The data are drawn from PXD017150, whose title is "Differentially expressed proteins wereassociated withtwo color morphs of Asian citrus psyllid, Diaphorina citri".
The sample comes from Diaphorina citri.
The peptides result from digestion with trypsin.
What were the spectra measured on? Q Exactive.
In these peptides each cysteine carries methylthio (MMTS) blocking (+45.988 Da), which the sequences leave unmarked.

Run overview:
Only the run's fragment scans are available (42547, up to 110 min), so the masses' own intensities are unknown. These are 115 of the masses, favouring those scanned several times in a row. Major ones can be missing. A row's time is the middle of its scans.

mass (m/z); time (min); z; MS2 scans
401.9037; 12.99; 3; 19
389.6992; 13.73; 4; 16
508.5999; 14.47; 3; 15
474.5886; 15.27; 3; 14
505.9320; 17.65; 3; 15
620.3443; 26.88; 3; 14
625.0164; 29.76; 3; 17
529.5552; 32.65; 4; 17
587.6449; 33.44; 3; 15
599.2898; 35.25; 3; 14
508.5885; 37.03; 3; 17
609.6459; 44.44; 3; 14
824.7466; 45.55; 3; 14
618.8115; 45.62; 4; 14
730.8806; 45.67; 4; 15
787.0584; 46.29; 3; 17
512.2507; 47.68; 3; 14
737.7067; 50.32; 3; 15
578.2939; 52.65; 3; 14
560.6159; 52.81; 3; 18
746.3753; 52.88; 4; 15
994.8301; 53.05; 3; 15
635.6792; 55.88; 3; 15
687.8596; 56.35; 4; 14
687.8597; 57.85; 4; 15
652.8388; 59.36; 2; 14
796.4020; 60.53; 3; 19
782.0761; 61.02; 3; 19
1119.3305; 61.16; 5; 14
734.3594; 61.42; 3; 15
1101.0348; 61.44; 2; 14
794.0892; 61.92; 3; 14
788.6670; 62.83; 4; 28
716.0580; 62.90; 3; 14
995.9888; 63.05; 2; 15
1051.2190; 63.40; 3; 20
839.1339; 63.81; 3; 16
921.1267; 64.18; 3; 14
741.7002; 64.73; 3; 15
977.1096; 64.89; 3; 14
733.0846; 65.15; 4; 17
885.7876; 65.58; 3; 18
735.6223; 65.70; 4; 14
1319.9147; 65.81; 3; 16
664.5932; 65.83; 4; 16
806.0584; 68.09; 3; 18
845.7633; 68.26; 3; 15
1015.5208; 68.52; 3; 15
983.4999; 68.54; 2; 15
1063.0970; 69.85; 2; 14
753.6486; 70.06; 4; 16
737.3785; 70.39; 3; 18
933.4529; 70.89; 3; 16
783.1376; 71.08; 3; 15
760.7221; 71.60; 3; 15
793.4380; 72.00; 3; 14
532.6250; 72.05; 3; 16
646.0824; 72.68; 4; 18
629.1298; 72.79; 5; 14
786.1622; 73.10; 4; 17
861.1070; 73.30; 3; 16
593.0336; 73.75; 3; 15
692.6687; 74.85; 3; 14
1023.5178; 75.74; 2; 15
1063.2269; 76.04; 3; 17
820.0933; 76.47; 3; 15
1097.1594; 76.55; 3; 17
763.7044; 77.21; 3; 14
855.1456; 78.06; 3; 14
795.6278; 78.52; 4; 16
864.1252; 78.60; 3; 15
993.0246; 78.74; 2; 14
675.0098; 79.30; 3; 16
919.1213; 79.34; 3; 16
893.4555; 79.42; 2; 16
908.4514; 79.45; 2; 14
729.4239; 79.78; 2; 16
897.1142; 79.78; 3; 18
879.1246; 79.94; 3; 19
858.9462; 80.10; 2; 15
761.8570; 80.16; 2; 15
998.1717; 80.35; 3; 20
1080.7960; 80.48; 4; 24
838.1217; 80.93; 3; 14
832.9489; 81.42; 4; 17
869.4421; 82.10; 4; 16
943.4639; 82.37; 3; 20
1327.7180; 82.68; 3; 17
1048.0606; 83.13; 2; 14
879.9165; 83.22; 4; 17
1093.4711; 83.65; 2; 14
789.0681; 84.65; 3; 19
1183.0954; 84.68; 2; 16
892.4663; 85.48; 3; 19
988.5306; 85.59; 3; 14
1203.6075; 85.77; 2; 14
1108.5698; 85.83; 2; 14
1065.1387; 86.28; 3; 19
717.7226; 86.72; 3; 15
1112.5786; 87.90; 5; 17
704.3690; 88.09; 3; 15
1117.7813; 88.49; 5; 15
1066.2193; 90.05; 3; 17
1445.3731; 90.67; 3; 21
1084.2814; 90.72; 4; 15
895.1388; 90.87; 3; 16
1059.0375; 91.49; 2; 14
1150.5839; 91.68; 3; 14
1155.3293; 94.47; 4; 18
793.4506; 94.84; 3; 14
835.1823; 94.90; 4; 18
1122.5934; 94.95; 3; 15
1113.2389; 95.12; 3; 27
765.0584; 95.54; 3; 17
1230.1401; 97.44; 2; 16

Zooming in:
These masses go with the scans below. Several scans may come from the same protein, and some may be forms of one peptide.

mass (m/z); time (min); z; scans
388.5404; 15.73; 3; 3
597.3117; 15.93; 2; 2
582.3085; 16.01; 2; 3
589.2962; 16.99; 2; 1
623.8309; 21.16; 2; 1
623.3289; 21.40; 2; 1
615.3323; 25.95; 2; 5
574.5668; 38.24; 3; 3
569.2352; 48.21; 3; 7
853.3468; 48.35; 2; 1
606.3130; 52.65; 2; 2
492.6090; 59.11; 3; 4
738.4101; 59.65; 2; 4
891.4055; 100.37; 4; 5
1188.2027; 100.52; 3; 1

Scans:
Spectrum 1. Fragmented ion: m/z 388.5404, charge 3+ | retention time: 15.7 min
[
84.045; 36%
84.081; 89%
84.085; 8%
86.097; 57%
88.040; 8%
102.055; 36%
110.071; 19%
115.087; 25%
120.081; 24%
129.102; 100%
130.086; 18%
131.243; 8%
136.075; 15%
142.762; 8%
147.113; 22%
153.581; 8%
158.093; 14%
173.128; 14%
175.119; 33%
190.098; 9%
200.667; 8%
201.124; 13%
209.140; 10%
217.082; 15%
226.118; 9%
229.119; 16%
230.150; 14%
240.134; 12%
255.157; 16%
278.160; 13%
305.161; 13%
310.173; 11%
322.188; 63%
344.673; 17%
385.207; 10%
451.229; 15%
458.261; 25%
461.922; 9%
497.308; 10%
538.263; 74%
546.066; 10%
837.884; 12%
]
What each peak is: 175.119 y1, 322.188 y2, 451.229 y3, 226.118 y3++, 538.263 y4, 230.150 b2, 458.261 b4, 278.160 b5++, 158.093 y1-NH3, 305.161 y2-NH3, 344.673 y6-H2O++, 84.045 E-H2O immonium, 84.081 K-NH3 immonium, 102.055 E immonium, 120.081 F immonium
Interpretation: TKVEPASEFR
Chance of being right: 99%
Other candidates: none

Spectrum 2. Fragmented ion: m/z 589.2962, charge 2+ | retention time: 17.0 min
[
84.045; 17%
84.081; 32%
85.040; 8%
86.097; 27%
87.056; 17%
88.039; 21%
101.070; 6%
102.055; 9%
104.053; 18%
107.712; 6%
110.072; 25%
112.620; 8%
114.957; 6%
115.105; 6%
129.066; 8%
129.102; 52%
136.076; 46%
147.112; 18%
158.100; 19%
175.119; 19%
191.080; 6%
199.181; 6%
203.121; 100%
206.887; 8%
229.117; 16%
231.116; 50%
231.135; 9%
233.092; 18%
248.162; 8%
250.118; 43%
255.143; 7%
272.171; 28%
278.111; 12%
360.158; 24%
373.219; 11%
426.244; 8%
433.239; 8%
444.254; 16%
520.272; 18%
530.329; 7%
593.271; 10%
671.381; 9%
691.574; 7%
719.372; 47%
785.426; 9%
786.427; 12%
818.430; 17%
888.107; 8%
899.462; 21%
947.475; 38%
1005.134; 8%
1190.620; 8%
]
What each peak is: 147.112 y1, 248.162 y2, 433.239 y5, 520.272 y6, 719.372 y9, 818.430 y10, 947.475 y11, 231.116 b2, 360.158 b3, 129.102 y1-H2O, 231.135 y2-NH3, 203.121 a2, 84.045 E-H2O immonium, 84.081 K-NH3 immonium, 102.055 E immonium, 104.053 M immonium
Interpretation: MVEVGAASGAGTK
Chance of being right: 99%
Other candidates: none

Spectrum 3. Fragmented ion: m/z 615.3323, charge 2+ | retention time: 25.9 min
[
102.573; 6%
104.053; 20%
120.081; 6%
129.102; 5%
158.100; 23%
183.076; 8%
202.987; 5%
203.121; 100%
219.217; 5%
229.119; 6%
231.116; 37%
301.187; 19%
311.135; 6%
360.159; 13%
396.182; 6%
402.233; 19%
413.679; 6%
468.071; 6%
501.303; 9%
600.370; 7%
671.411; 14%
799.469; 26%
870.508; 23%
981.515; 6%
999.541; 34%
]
What each peak is: 301.187 y3, 402.233 y4, 501.303 y5, 600.370 y6, 671.411 y7, 799.469 y9, 870.508 y10, 999.541 y11, 231.116 b2, 360.159 b3, 129.102 y1-H2O, 203.121 a2, 229.119 int(VE), 104.053 M immonium
Interpretation: MVEAGAAVVTGPK
Chance of being right: 99%
Other candidates: none

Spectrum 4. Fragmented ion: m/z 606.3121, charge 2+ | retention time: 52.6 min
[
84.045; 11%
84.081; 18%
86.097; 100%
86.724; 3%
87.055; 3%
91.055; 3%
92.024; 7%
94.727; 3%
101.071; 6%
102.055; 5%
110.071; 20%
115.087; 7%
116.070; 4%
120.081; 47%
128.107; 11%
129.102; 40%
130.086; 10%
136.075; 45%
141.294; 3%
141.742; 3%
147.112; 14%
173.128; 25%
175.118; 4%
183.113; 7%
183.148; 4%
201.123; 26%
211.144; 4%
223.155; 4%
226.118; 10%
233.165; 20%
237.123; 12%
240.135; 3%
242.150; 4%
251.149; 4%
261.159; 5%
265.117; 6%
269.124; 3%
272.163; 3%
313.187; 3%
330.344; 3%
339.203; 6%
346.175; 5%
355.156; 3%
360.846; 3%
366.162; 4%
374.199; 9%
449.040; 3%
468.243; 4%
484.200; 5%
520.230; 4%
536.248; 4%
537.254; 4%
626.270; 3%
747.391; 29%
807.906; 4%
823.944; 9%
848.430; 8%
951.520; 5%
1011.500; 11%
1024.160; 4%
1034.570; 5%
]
What each peak is: 147.112 y1, 537.254 y4, 747.391 y6, 374.199 y6++, 848.430 y7, 1011.500 y8, 201.123 b2, 129.102 y1-H2O, 130.086 y1-NH3, 520.230 y4-NH3, 183.113 b2-H2O, 346.175 b3-H2O, 173.128 a2, 183.148 int(PL-CO), 211.144 int(PL), 237.123 int(TY-CO), 242.150 int(LQ), 265.117 int(TY), 339.203 int(PLQ), 84.045 Q-NH3 immonium, 84.081 K-NH3 immonium, 86.097 L/I immonium, 101.071 Q immonium, 136.075 Y immonium
Interpretation: VTYTPLQCLK
Chance of being right: 99%
Other candidates: none

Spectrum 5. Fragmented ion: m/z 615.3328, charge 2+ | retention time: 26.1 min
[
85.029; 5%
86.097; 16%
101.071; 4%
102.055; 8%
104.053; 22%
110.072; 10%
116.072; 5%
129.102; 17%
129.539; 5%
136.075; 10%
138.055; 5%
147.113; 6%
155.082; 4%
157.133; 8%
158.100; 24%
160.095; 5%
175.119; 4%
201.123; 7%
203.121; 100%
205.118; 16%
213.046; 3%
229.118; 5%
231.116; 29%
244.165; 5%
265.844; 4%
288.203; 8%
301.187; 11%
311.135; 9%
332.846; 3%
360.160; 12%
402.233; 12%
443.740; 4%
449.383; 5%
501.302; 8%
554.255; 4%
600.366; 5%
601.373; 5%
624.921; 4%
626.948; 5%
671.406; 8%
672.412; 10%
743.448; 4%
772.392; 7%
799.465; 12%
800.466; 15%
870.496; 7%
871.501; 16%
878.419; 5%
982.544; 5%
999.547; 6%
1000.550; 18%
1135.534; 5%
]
The same precursor as scan 3 and at about the same time. The peaks in common include scan 3's y3, y4, y5, y6, y7, y9, y10 and y11.
What each peak is: 147.113 y1, 244.165 y2, 301.187 y3, 402.233 y4, 501.302 y5, 600.366 y6, 671.406 y7, 799.465 y9, 870.496 y10, 999.547 y11, 231.116 b2, 360.160 b3, 129.102 y1-H2O, 203.121 a2, 155.082 int(GP), 201.123 int(VT), 229.118 int(VE), 102.055 E immonium, 104.053 M immonium
Interpretation: MVEAGAAVVTGPK
Chance of being right: 99%
Other candidates: none

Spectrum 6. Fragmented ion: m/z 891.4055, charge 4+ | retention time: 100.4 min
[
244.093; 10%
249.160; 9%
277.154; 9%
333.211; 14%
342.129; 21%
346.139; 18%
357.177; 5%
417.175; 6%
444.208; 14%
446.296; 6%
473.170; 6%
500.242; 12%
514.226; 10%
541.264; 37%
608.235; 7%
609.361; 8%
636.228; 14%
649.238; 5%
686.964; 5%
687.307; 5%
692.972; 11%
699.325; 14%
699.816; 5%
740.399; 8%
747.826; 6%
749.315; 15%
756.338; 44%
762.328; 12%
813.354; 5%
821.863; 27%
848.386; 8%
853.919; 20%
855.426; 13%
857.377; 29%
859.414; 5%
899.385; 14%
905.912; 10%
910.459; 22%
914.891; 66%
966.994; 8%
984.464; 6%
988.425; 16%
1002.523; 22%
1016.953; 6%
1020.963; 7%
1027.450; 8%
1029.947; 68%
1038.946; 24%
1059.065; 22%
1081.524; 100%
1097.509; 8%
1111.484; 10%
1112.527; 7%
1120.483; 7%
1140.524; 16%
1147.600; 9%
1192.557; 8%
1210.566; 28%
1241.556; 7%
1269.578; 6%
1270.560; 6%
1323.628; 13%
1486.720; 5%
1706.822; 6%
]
What each peak is: 333.211 y3, 446.296 y4, 609.361 y5, 740.399 y6, 855.426 y7, 984.464 y8, 1081.524 y9, 541.264 y9++, 1210.566 y10, 1486.720 y12, 500.242 b4, 649.238 b5, 762.328 b6, 899.385 b7, 1027.450 b8, 514.226 b8++, 1140.524 b9, 1269.578 b10, 699.325 b11++, 756.338 b12++, 821.863 b13++, 857.377 b14++, 914.891 b15++, 988.425 b16++, 1038.946 b17++, 692.972 b17+++, 1120.483 b18++, 1241.556 b20++, 1192.557 y10-H2O, 859.414 y14-NH3++, 747.826 b12-NH3++, 813.354 b13-NH3++, 848.386 b14-H2O++, 1029.947 b17-H2O++, 1111.484 b18-H2O++, 1112.527 a9, 249.160 int(YL-CO), 277.154 int(YL), 342.129 int(PED), 473.170 int(PEDM), 636.228 int(PEDMY), 749.315 int(PEDMYI)
Interpretation: DRIDCIHQIEQNMADFTYLEPEDMYIVSK
Chance of being right: 99%
Other candidates: none

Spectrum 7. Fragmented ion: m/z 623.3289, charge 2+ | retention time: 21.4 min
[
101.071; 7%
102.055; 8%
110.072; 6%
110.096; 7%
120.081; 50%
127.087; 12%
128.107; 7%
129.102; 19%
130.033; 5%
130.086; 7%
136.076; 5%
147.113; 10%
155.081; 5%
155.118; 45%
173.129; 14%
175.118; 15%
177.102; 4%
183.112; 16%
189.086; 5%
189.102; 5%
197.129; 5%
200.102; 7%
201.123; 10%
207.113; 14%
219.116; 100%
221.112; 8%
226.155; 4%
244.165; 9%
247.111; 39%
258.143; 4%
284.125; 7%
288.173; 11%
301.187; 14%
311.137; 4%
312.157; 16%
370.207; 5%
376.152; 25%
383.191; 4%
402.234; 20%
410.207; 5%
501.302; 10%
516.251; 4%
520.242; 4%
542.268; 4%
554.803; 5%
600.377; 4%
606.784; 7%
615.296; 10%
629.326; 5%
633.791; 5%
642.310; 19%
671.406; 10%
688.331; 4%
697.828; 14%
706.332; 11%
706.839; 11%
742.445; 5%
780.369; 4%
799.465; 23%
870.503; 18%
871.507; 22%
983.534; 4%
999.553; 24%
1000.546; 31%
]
Against scan 5, the neutral mass is about 15.99 Da heavier. Recurring here: that scan's y3, y4, y5, y6, y7, y9, y10 and y11. Shifted by that mass: scan 5's b2 to 247.111, b3 to 376.152.
What each peak is: 147.113 y1, 244.165 y2, 301.187 y3, 402.234 y4, 501.302 y5, 600.377 y6, 671.406 y7, 742.445 y8, 799.465 y9, 870.503 y10, 999.553 y11, 247.111 b2, 376.152 b3, 129.102 y1-H2O, 130.086 y1-NH3, 226.155 y2-H2O, 183.112 b2-CH4SO, 312.157 b3-CH4SO, 383.191 b4-CH4SO, 219.116 a2, 200.102 int(AGA), 258.143 int(VTG), 102.055 E immonium
Interpretation: M(+15.99)VEAGAAVVTGPK
Chance of being right: 99%
Other candidates: none

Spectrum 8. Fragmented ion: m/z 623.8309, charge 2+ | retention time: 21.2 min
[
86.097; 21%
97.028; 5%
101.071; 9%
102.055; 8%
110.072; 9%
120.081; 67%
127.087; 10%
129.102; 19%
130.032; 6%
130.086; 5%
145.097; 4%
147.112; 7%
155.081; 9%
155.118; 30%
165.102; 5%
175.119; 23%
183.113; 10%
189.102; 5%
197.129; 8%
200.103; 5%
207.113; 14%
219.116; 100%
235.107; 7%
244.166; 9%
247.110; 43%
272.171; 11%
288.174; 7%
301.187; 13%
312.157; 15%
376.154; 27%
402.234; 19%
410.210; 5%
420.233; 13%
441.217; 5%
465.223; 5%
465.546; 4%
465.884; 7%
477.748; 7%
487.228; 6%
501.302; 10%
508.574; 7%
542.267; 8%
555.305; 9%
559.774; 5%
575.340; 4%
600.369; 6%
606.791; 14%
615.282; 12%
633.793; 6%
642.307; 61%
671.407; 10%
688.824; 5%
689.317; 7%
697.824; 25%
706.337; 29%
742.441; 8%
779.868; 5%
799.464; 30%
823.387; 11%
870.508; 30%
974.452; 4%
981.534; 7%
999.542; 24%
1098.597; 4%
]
What each peak is: 147.112 y1, 244.166 y2, 301.187 y3, 402.234 y4, 501.302 y5, 600.369 y6, 671.407 y7, 742.441 y8, 799.464 y9, 870.508 y10, 999.542 y11, 1098.597 y12, 247.110 b2, 376.154 b3, 129.102 y1-H2O, 130.086 y1-NH3, 981.534 y11-H2O, 183.113 b2-CH4SO, 312.157 b3-CH4SO, 219.116 a2, 200.103 int(AGA), 102.055 E immonium
Interpretation: M(+15.99)VEAGAAVVTGPK with an M+1 precursor
Chance of being right: 99%
Other candidates: none

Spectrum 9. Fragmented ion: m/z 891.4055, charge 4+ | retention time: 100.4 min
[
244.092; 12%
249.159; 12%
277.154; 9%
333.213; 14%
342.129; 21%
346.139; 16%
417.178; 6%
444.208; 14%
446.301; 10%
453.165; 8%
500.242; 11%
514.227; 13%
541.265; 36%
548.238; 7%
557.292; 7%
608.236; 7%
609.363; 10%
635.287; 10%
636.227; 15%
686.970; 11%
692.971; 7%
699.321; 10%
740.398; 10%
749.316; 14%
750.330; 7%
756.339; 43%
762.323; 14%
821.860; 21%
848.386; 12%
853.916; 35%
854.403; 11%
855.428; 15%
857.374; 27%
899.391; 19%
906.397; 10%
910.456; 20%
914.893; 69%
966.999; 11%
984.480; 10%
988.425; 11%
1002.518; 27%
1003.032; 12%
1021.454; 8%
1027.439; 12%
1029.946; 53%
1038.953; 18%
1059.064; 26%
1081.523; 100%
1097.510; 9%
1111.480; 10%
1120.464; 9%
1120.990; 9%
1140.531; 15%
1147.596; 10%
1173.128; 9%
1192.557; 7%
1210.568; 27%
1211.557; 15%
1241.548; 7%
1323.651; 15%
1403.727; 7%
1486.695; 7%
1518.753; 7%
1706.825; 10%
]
The same precursor as scan 6 and at about the same time. The peaks in common include that scan's y5, y6, y7, y8, y9, y9++, y10 and y12.
What each peak is: 333.213 y3, 446.301 y4, 609.363 y5, 740.398 y6, 855.428 y7, 984.480 y8, 1081.523 y9, 541.265 y9++, 1210.568 y10, 1323.651 y11, 1486.695 y12, 500.242 b4, 762.323 b6, 899.391 b7, 1027.439 b8, 514.227 b8++, 1140.531 b9, 635.287 b10++, 699.321 b11++, 756.339 b12++, 821.860 b13++, 548.238 b13+++, 857.374 b14++, 914.893 b15++, 988.425 b16++, 1038.953 b17++, 692.971 b17+++, 1120.464 b18++, 1241.548 b20++, 1192.557 y10-H2O, 848.386 b14-H2O++, 1029.946 b17-H2O++, 1111.480 b18-H2O++, 249.159 int(YL-CO), 277.154 int(YL), 342.129 int(PED), 749.316 int(PEDMYI)
Interpretation: DRIDCIHQIEQNMADFTYLEPEDMYIVSK
Chance of being right: 99%
Other candidates: none

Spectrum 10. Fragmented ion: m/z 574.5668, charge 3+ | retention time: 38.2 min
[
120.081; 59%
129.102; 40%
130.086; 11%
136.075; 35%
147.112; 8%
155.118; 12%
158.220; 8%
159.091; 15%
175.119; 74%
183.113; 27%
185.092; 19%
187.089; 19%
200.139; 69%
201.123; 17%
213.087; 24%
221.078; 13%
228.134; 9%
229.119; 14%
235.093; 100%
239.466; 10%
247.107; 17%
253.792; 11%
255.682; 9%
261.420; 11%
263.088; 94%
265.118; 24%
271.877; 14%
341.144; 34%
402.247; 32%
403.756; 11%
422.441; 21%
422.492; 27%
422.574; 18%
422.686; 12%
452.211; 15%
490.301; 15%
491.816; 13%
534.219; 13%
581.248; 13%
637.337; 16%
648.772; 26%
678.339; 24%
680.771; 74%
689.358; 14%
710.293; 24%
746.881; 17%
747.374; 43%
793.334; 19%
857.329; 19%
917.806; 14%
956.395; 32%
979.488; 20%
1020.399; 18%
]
What each peak is: 175.119 y1, 452.211 y3, 581.248 y4, 710.293 y5, 857.329 y6, 1020.399 y7, 680.771 y10++, 263.088 b2, 793.334 y6-CH4SO, 956.395 y7-CH4SO, 648.772 y10-CH4SO++, 235.093 a2, 341.144 int(PDQ), 136.075 Y immonium
Interpretation: ICVPDQYM(+15.99)EECKR
Chance of being right: 99%
Other candidates: none

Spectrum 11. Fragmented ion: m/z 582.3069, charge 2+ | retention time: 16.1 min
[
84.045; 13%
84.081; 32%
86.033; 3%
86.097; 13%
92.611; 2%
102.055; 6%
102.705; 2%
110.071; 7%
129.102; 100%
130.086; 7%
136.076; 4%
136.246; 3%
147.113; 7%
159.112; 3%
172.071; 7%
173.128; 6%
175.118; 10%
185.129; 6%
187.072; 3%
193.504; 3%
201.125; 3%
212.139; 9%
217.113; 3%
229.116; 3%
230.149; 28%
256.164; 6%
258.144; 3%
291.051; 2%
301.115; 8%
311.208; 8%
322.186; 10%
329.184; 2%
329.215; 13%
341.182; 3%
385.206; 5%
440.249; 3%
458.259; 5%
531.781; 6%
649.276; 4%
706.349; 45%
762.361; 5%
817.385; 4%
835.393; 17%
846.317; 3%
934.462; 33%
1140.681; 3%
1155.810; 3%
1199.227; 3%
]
Same neutral mass as scan 1, in a different charge state and at about the same time. Recurring here: scan 1's b2, b4, y1 and y2.
What each peak is: 175.118 y1, 322.186 y2, 706.349 y6, 835.393 y7, 934.462 y8, 531.781 y9++, 230.149 b2, 329.215 b3, 458.259 b4, 817.385 y7-H2O, 212.139 b2-H2O, 311.208 b3-H2O, 440.249 b4-H2O, 201.125 int(VE-CO), 229.116 int(VE), 84.045 E-H2O immonium, 84.081 K-NH3 immonium, 102.055 E immonium
Interpretation: TKVEPASEFR
Chance of being right: 99%
Other candidates: none

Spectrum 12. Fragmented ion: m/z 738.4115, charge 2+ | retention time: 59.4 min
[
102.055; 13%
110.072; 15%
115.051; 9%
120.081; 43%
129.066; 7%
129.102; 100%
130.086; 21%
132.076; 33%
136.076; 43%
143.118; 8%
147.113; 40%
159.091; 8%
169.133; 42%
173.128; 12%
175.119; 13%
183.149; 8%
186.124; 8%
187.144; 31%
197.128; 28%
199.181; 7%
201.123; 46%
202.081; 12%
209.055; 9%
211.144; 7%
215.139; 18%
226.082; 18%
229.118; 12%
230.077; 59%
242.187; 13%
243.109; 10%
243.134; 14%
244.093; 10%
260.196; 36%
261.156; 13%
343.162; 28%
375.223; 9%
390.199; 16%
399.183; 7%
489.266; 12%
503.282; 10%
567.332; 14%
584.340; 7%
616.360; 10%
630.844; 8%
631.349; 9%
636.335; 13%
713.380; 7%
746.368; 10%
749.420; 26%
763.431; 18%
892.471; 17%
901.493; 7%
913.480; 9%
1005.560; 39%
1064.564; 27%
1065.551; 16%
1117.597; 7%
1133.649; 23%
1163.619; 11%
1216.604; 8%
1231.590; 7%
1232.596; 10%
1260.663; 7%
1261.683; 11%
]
What each peak is: 147.113 y1, 260.196 y2, 375.223 y3, 503.282 y4, 616.360 y5, 763.431 y6, 892.471 y7, 1005.560 y8, 1133.649 y9, 567.332 y9++, 230.077 b2, 343.162 b3, 584.340 b5, 713.380 b6, 1216.604 b10, 129.102 y1-H2O, 130.086 y1-NH3, 242.187 y2-H2O, 202.081 a2, 390.199 int(LEF), 102.055 E immonium, 120.081 F immonium
Interpretation: NDLKLEFLQDLK
Chance of being right: 99%
Other candidates: none

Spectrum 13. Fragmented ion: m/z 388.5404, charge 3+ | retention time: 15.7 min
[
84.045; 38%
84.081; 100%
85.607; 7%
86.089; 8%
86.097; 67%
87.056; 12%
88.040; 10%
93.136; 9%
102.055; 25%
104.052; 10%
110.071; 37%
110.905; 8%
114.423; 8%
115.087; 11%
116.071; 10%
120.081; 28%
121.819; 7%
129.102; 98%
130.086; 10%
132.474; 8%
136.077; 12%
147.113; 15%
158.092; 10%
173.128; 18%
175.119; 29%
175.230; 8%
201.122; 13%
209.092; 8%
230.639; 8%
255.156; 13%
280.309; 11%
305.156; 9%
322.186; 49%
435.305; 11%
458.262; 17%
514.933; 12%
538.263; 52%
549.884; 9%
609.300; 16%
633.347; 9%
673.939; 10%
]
The same precursor as scan 1 and at about the same time. Shared peaks include that scan's b4, y1, y2 and y4.
What each peak is: 175.119 y1, 322.186 y2, 538.263 y4, 609.300 y5, 305.156 y5++, 458.262 b4, 158.092 y1-NH3, 84.045 E-H2O immonium, 84.081 K-NH3 immonium, 102.055 E immonium, 120.081 F immonium
Interpretation: TKVEPASEFR
Chance of being right: 99%
Other candidates: none

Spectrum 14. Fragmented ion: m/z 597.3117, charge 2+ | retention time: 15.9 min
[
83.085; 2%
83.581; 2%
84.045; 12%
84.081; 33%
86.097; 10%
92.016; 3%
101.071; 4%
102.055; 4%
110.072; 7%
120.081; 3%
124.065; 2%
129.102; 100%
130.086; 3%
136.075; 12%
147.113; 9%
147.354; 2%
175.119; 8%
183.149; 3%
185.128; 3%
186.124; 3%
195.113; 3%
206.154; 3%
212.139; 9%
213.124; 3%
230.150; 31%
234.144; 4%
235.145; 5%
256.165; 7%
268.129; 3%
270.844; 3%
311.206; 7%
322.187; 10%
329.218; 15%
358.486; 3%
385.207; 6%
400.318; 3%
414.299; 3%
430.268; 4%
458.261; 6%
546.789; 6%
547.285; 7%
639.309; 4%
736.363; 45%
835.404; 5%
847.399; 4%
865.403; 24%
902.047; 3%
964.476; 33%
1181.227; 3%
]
What each peak is: 175.119 y1, 322.187 y2, 639.309 y5, 736.363 y6, 865.403 y7, 964.476 y8, 546.789 y9++, 230.150 b2, 329.218 b3, 458.261 b4, 847.399 y7-H2O, 212.139 b2-H2O, 213.124 b2-NH3, 311.206 b3-H2O, 430.268 a4, 84.045 E-H2O immonium, 84.081 K-NH3 immonium, 102.055 E immonium, 120.081 F immonium, 547.285 y9++ iso1
Interpretation: TKVEPTSEFR
Chance of being right: 99%
Other candidates: none

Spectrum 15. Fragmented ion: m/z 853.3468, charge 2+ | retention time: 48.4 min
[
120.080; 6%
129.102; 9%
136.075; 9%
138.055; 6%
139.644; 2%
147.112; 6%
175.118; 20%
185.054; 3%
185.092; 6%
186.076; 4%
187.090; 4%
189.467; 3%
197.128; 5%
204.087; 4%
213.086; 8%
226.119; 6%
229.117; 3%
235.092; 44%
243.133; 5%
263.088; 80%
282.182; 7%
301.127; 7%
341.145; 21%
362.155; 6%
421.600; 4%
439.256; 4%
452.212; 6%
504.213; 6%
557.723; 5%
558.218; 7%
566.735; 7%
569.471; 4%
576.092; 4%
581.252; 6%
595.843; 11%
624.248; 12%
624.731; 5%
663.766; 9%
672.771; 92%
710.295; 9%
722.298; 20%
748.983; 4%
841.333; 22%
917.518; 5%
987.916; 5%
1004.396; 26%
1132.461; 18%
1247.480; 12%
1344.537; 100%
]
Relative to scan 10, this peptide measures about 16.00 Da lighter. Recurring here: that scan's b2, y1, y3, y4 and y5. Shifted by that mass, divided by the ion's charge: scan 10's y6 to 841.333, y7 to 1004.396, y10++ to 672.771.
What each peak is: 175.118 y1, 452.212 y3, 581.252 y4, 710.295 y5, 841.333 y6, 1004.396 y7, 1132.461 y8, 566.735 y8++, 1247.480 y9, 624.248 y9++, 1344.537 y10, 672.771 y10++, 722.298 y11++, 263.088 b2, 362.155 b3, 557.723 y8-H2O++, 558.218 y8-NH3++, 663.766 y10-H2O++, 235.092 a2, 185.092 int(PD-CO), 197.128 int(VP), 213.086 int(PD), 341.145 int(PDQ), 136.075 Y immonium
Interpretation: ICVPDQYMEECKR
Chance of being right: 99%
Other candidates: none

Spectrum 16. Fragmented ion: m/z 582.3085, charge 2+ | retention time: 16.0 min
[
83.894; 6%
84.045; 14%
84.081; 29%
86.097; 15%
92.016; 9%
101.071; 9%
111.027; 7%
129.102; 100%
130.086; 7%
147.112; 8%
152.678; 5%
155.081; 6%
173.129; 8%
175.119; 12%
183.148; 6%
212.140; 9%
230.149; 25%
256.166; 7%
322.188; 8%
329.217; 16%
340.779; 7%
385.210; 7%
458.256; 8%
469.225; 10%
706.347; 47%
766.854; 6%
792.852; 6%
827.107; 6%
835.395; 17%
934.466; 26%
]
The same neutral mass as scan 1, in a different charge state and at about the same time. Shared peaks include scan 1's b2, b4, y1 and y2.
What each peak is: 175.119 y1, 322.188 y2, 706.347 y6, 835.395 y7, 934.466 y8, 230.149 b2, 329.217 b3, 458.256 b4, 212.140 b2-H2O, 84.045 E-H2O immonium, 84.081 K-NH3 immonium
Interpretation: TKVEPASEFR
Chance of being right: 99%
Other candidates: none

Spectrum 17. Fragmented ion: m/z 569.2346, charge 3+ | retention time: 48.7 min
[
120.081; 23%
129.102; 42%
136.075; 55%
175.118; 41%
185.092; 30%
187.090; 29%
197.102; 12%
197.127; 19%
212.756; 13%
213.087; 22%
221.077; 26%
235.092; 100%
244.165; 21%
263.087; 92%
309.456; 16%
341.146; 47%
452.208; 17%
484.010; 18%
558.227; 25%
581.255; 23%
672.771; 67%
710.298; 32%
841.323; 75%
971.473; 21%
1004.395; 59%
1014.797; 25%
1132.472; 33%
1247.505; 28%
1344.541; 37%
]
Same neutral mass as scan 15, at another charge and at about the same time. Recurring here: that scan's y4, y5, y6, y7, y8, y9, y10 and y10++.
What each peak is: 175.118 y1, 452.208 y3, 581.255 y4, 710.298 y5, 841.323 y6, 1004.395 y7, 1132.472 y8, 1247.505 y9, 1344.541 y10, 672.771 y10++, 263.087 b2, 558.227 y8-NH3++, 235.092 a2, 185.092 int(PD-CO), 197.127 int(VP), 213.087 int(PD), 341.146 int(PDQ), 136.075 Y immonium
Interpretation: ICVPDQYMEECKR
Chance of being right: 99%
Other candidates: none

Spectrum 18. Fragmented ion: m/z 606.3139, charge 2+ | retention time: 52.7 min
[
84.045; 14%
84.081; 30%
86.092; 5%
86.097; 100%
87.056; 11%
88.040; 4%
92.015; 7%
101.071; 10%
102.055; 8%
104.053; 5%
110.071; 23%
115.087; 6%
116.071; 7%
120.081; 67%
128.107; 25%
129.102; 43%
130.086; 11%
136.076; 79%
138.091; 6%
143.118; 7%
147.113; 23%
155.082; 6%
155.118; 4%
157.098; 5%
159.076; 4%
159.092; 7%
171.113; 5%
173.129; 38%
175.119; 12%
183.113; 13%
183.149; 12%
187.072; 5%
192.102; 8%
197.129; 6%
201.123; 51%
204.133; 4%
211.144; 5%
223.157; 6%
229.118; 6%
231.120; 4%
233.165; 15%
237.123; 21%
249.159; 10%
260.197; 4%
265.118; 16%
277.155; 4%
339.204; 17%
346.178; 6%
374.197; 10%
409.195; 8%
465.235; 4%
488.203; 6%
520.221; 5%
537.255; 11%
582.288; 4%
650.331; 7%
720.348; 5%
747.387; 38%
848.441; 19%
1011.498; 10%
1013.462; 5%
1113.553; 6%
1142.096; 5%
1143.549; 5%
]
Same precursor as scan 4 and at about the same time. Shared peaks include scan 4's b2, y1, y4, y6, y6++, y7 and y8.
What each peak is: 147.113 y1, 260.197 y2, 409.195 y3, 537.255 y4, 650.331 y5, 747.387 y6, 374.197 y6++, 848.441 y7, 1011.498 y8, 201.123 b2, 465.235 b4, 129.102 y1-H2O, 130.086 y1-NH3, 520.221 y4-NH3, 183.113 b2-H2O, 346.178 b3-H2O, 173.129 a2, 183.149 int(PL-CO), 211.144 int(PL), 237.123 int(TY-CO), 265.118 int(TY), 339.204 int(PLQ), 488.203 int(PLQC), 84.045 Q-NH3 immonium, 84.081 K-NH3 immonium, 86.097 L/I immonium, 101.071 Q immonium, 136.076 Y immonium
Interpretation: VTYTPLQCLK
Chance of being right: 99%
Other candidates: none

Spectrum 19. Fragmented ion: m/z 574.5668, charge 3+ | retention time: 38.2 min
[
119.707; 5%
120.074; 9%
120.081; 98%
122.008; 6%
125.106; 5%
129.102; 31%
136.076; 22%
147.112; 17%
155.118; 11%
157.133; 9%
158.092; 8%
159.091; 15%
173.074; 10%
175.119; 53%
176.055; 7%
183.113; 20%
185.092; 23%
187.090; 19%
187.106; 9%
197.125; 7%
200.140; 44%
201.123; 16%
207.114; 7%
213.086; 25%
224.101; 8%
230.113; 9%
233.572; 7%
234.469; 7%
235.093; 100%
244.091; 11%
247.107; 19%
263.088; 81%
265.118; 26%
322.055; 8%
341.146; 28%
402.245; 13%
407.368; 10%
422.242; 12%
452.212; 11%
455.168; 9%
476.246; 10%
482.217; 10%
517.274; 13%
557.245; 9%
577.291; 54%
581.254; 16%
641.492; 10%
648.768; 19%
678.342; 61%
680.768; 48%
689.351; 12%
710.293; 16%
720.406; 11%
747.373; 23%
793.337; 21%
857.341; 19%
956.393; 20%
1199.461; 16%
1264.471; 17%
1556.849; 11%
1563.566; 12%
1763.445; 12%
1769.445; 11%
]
Same precursor as scan 10 and at about the same time. Shared peaks include scan 10's b2, y1, y3, y4, y5, y6 and y10++.
What each peak is: 175.119 y1, 452.212 y3, 581.254 y4, 710.293 y5, 857.341 y6, 680.768 y10++, 263.088 b2, 158.092 y1-NH3, 793.337 y6-CH4SO, 956.393 y7-CH4SO, 648.768 y10-CH4SO++, 235.093 a2, 341.146 int(PDQ), 136.076 Y immonium
Interpretation: ICVPDQYM(+15.99)EECKR
Chance of being right: 99%
Other candidates: none

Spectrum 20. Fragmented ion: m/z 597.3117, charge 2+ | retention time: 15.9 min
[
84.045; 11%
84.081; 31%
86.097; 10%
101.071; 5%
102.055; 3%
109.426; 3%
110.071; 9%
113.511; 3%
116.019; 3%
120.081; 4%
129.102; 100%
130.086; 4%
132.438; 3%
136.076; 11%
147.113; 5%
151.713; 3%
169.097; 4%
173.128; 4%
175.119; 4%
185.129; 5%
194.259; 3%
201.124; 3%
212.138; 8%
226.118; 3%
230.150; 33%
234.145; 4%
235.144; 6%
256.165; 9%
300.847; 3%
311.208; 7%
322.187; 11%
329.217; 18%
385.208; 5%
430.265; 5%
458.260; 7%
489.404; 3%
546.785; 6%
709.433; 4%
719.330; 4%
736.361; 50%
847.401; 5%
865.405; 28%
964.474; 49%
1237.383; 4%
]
The same precursor as scan 14 and at about the same time. Recurring here: scan 14's b3, b4, y1, y2, y6, y7, y8 and y9++.
What each peak is: 175.119 y1, 322.187 y2, 736.361 y6, 865.405 y7, 964.474 y8, 546.785 y9++, 230.150 b2, 329.217 b3, 458.260 b4, 719.330 y6-NH3, 212.138 b2-H2O, 311.208 b3-H2O, 430.265 a4, 84.045 E-H2O immonium, 84.081 K-NH3 immonium, 102.055 E immonium, 120.081 F immonium
Interpretation: TKVEPTSEFR
Chance of being right: 99%
Other candidates: none

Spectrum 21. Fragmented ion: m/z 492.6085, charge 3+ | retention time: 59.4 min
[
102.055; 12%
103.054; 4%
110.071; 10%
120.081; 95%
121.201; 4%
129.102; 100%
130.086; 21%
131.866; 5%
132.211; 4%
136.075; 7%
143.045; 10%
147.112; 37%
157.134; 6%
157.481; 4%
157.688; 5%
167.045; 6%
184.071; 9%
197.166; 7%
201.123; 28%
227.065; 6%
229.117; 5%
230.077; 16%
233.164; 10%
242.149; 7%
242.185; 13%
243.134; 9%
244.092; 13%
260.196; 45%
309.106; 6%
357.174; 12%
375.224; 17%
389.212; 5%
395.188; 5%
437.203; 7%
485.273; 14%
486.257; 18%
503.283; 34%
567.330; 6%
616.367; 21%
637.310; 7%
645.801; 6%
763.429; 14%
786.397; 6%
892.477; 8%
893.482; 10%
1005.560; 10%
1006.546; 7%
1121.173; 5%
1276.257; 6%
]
Same neutral mass as scan 12, in a different charge state and at about the same time. Shared peaks include that scan's y2, y3, y4, y5, y6, y7, y8 and y9++.
What each peak is: 147.112 y1, 260.196 y2, 375.224 y3, 503.283 y4, 616.367 y5, 763.429 y6, 892.477 y7, 1005.560 y8, 567.330 y9++, 230.077 b2, 129.102 y1-H2O, 130.086 y1-NH3, 242.185 y2-H2O, 485.273 y4-H2O, 486.257 y4-NH3, 201.123 int(DL-CO), 229.117 int(DL), 242.149 int(LQ), 243.134 int(LE), 244.092 int(QD), 357.174 int(LQD), 102.055 E immonium, 120.081 F immonium
Interpretation: NDLKLEFLQDLK
Chance of being right: 99%
Other candidates: none

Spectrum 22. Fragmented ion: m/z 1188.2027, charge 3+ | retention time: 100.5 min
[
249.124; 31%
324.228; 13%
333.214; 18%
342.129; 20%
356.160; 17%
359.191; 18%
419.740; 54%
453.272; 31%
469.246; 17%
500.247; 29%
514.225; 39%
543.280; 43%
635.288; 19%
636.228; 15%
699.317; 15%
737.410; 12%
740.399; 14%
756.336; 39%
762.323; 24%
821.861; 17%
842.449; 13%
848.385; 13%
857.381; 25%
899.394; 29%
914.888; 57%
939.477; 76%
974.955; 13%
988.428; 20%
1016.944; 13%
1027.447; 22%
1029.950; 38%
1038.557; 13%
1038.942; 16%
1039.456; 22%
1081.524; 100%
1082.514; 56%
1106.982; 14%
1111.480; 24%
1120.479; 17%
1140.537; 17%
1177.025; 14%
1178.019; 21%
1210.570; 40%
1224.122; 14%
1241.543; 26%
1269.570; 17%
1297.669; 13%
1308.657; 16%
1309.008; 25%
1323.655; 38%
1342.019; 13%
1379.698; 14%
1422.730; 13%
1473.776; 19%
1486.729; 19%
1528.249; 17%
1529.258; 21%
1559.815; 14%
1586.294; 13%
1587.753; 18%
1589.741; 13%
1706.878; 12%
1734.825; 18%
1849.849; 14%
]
Same neutral mass as scan 6, at another charge and at about the same time. Recurring here: that scan's b17++, b18++, b20++, y3, y6, y9, y10 and y12.
What each peak is: 333.214 y3, 740.399 y6, 1081.524 y9, 1210.570 y10, 1323.655 y11, 1486.729 y12, 1587.753 y13, 1734.825 y14, 1849.849 y15, 500.247 b4, 762.323 b6, 899.394 b7, 1027.447 b8, 514.225 b8++, 1140.537 b9, 1269.570 b10, 635.288 b10++, 699.317 b11++, 756.336 b12++, 821.861 b13++, 857.381 b14++, 914.888 b15++, 988.428 b16++, 1038.942 b17++, 1120.479 b18++, 1177.025 b19++, 1241.543 b20++, 848.385 b14-H2O++, 1029.950 b17-H2O++, 1111.480 b18-H2O++, 249.124 int(FT), 342.129 int(PED)
Interpretation: DRIDCIHQIEQNMADFTYLEPEDMYIVSK
Chance of being right: 99%
Other candidates: none

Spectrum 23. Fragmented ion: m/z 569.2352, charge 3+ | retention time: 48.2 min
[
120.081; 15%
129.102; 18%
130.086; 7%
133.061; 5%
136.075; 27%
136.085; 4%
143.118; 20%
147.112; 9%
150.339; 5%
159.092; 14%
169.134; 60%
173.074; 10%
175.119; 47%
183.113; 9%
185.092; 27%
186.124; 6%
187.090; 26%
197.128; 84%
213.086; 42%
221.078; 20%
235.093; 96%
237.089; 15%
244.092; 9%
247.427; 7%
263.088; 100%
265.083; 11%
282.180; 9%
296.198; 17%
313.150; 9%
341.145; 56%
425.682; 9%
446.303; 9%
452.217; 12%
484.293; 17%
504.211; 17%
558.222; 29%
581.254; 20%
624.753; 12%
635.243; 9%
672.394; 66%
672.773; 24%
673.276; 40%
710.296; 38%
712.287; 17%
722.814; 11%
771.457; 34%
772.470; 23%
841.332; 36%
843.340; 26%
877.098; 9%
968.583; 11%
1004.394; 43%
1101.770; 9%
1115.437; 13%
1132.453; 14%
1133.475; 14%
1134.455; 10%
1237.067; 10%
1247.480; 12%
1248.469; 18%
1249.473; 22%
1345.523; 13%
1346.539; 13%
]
The same precursor as scan 17. Recurring here: that scan's y3, y4, y5, y6, y7, y8, y9 and y10++.
What each peak is: 175.119 y1, 452.217 y3, 581.254 y4, 710.296 y5, 841.332 y6, 1004.394 y7, 1132.453 y8, 1247.480 y9, 672.773 y10++, 263.088 b2, 1115.437 y8-NH3, 558.222 y8-NH3++, 235.093 a2, 341.145 int(PDQ), 504.211 int(PDQY), 136.075 Y immonium
Interpretation: ICVPDQYMEECKR
Chance of being right: 99%
Other candidates: none

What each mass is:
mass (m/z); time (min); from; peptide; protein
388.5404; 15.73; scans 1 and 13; TKVEPASEFR; Transferrin (A0A3Q0IQ04)
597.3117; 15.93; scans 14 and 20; TKVEPTSEFR; a variant or close relative of Transferrin (A0A3Q0IQ04)
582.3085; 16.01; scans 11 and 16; TKVEPASEFR; Transferrin (A0A3Q0IQ04)
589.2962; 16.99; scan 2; MVEVGAASGAGTK; a variant or close relative of Transferrin (A0A3Q0IQ04)
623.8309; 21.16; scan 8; M(+15.99)VEAGAAVVTGPK with an M+1 precursor; Transferrin (A0A3Q0IQ04)
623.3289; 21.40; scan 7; M(+15.99)VEAGAAVVTGPK; Transferrin (A0A3Q0IQ04)
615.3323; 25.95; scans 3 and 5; MVEAGAAVVTGPK; Transferrin (A0A3Q0IQ04)
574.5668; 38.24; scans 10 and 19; ICVPDQYM(+15.99)EECKR; Transferrin (A0A3Q0IQ04)
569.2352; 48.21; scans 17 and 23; ICVPDQYMEECKR; Transferrin (A0A3Q0IQ04)
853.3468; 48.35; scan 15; ICVPDQYMEECKR; Transferrin (A0A3Q0IQ04)
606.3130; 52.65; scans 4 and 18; VTYTPLQCLK; a variant or close relative of Transferrin (A0A3Q0IQ04)
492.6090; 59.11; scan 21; NDLKLEFLQDLK; Transferrin (A0A3Q0IQ04)
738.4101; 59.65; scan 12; NDLKLEFLQDLK; Transferrin (A0A3Q0IQ04)
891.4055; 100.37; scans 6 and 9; DRIDCIHQIEQNMADFTYLEPEDMYIVSK; Transferrin (A0A3Q0IQ04)
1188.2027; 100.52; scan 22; DRIDCIHQIEQNMADFTYLEPEDMYIVSK; Transferrin (A0A3Q0IQ04)

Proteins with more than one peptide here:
- Scans 1, 2, 3, 4, 5, 6, 7, 8, 9, 10, 11, 12, 13, 14, 15, 16, 17, 18, 19, 20, 21, 22 and 23: 8 peptides of Transferrin (LOC103507786, A0A3Q0IQ04) or of its close relatives.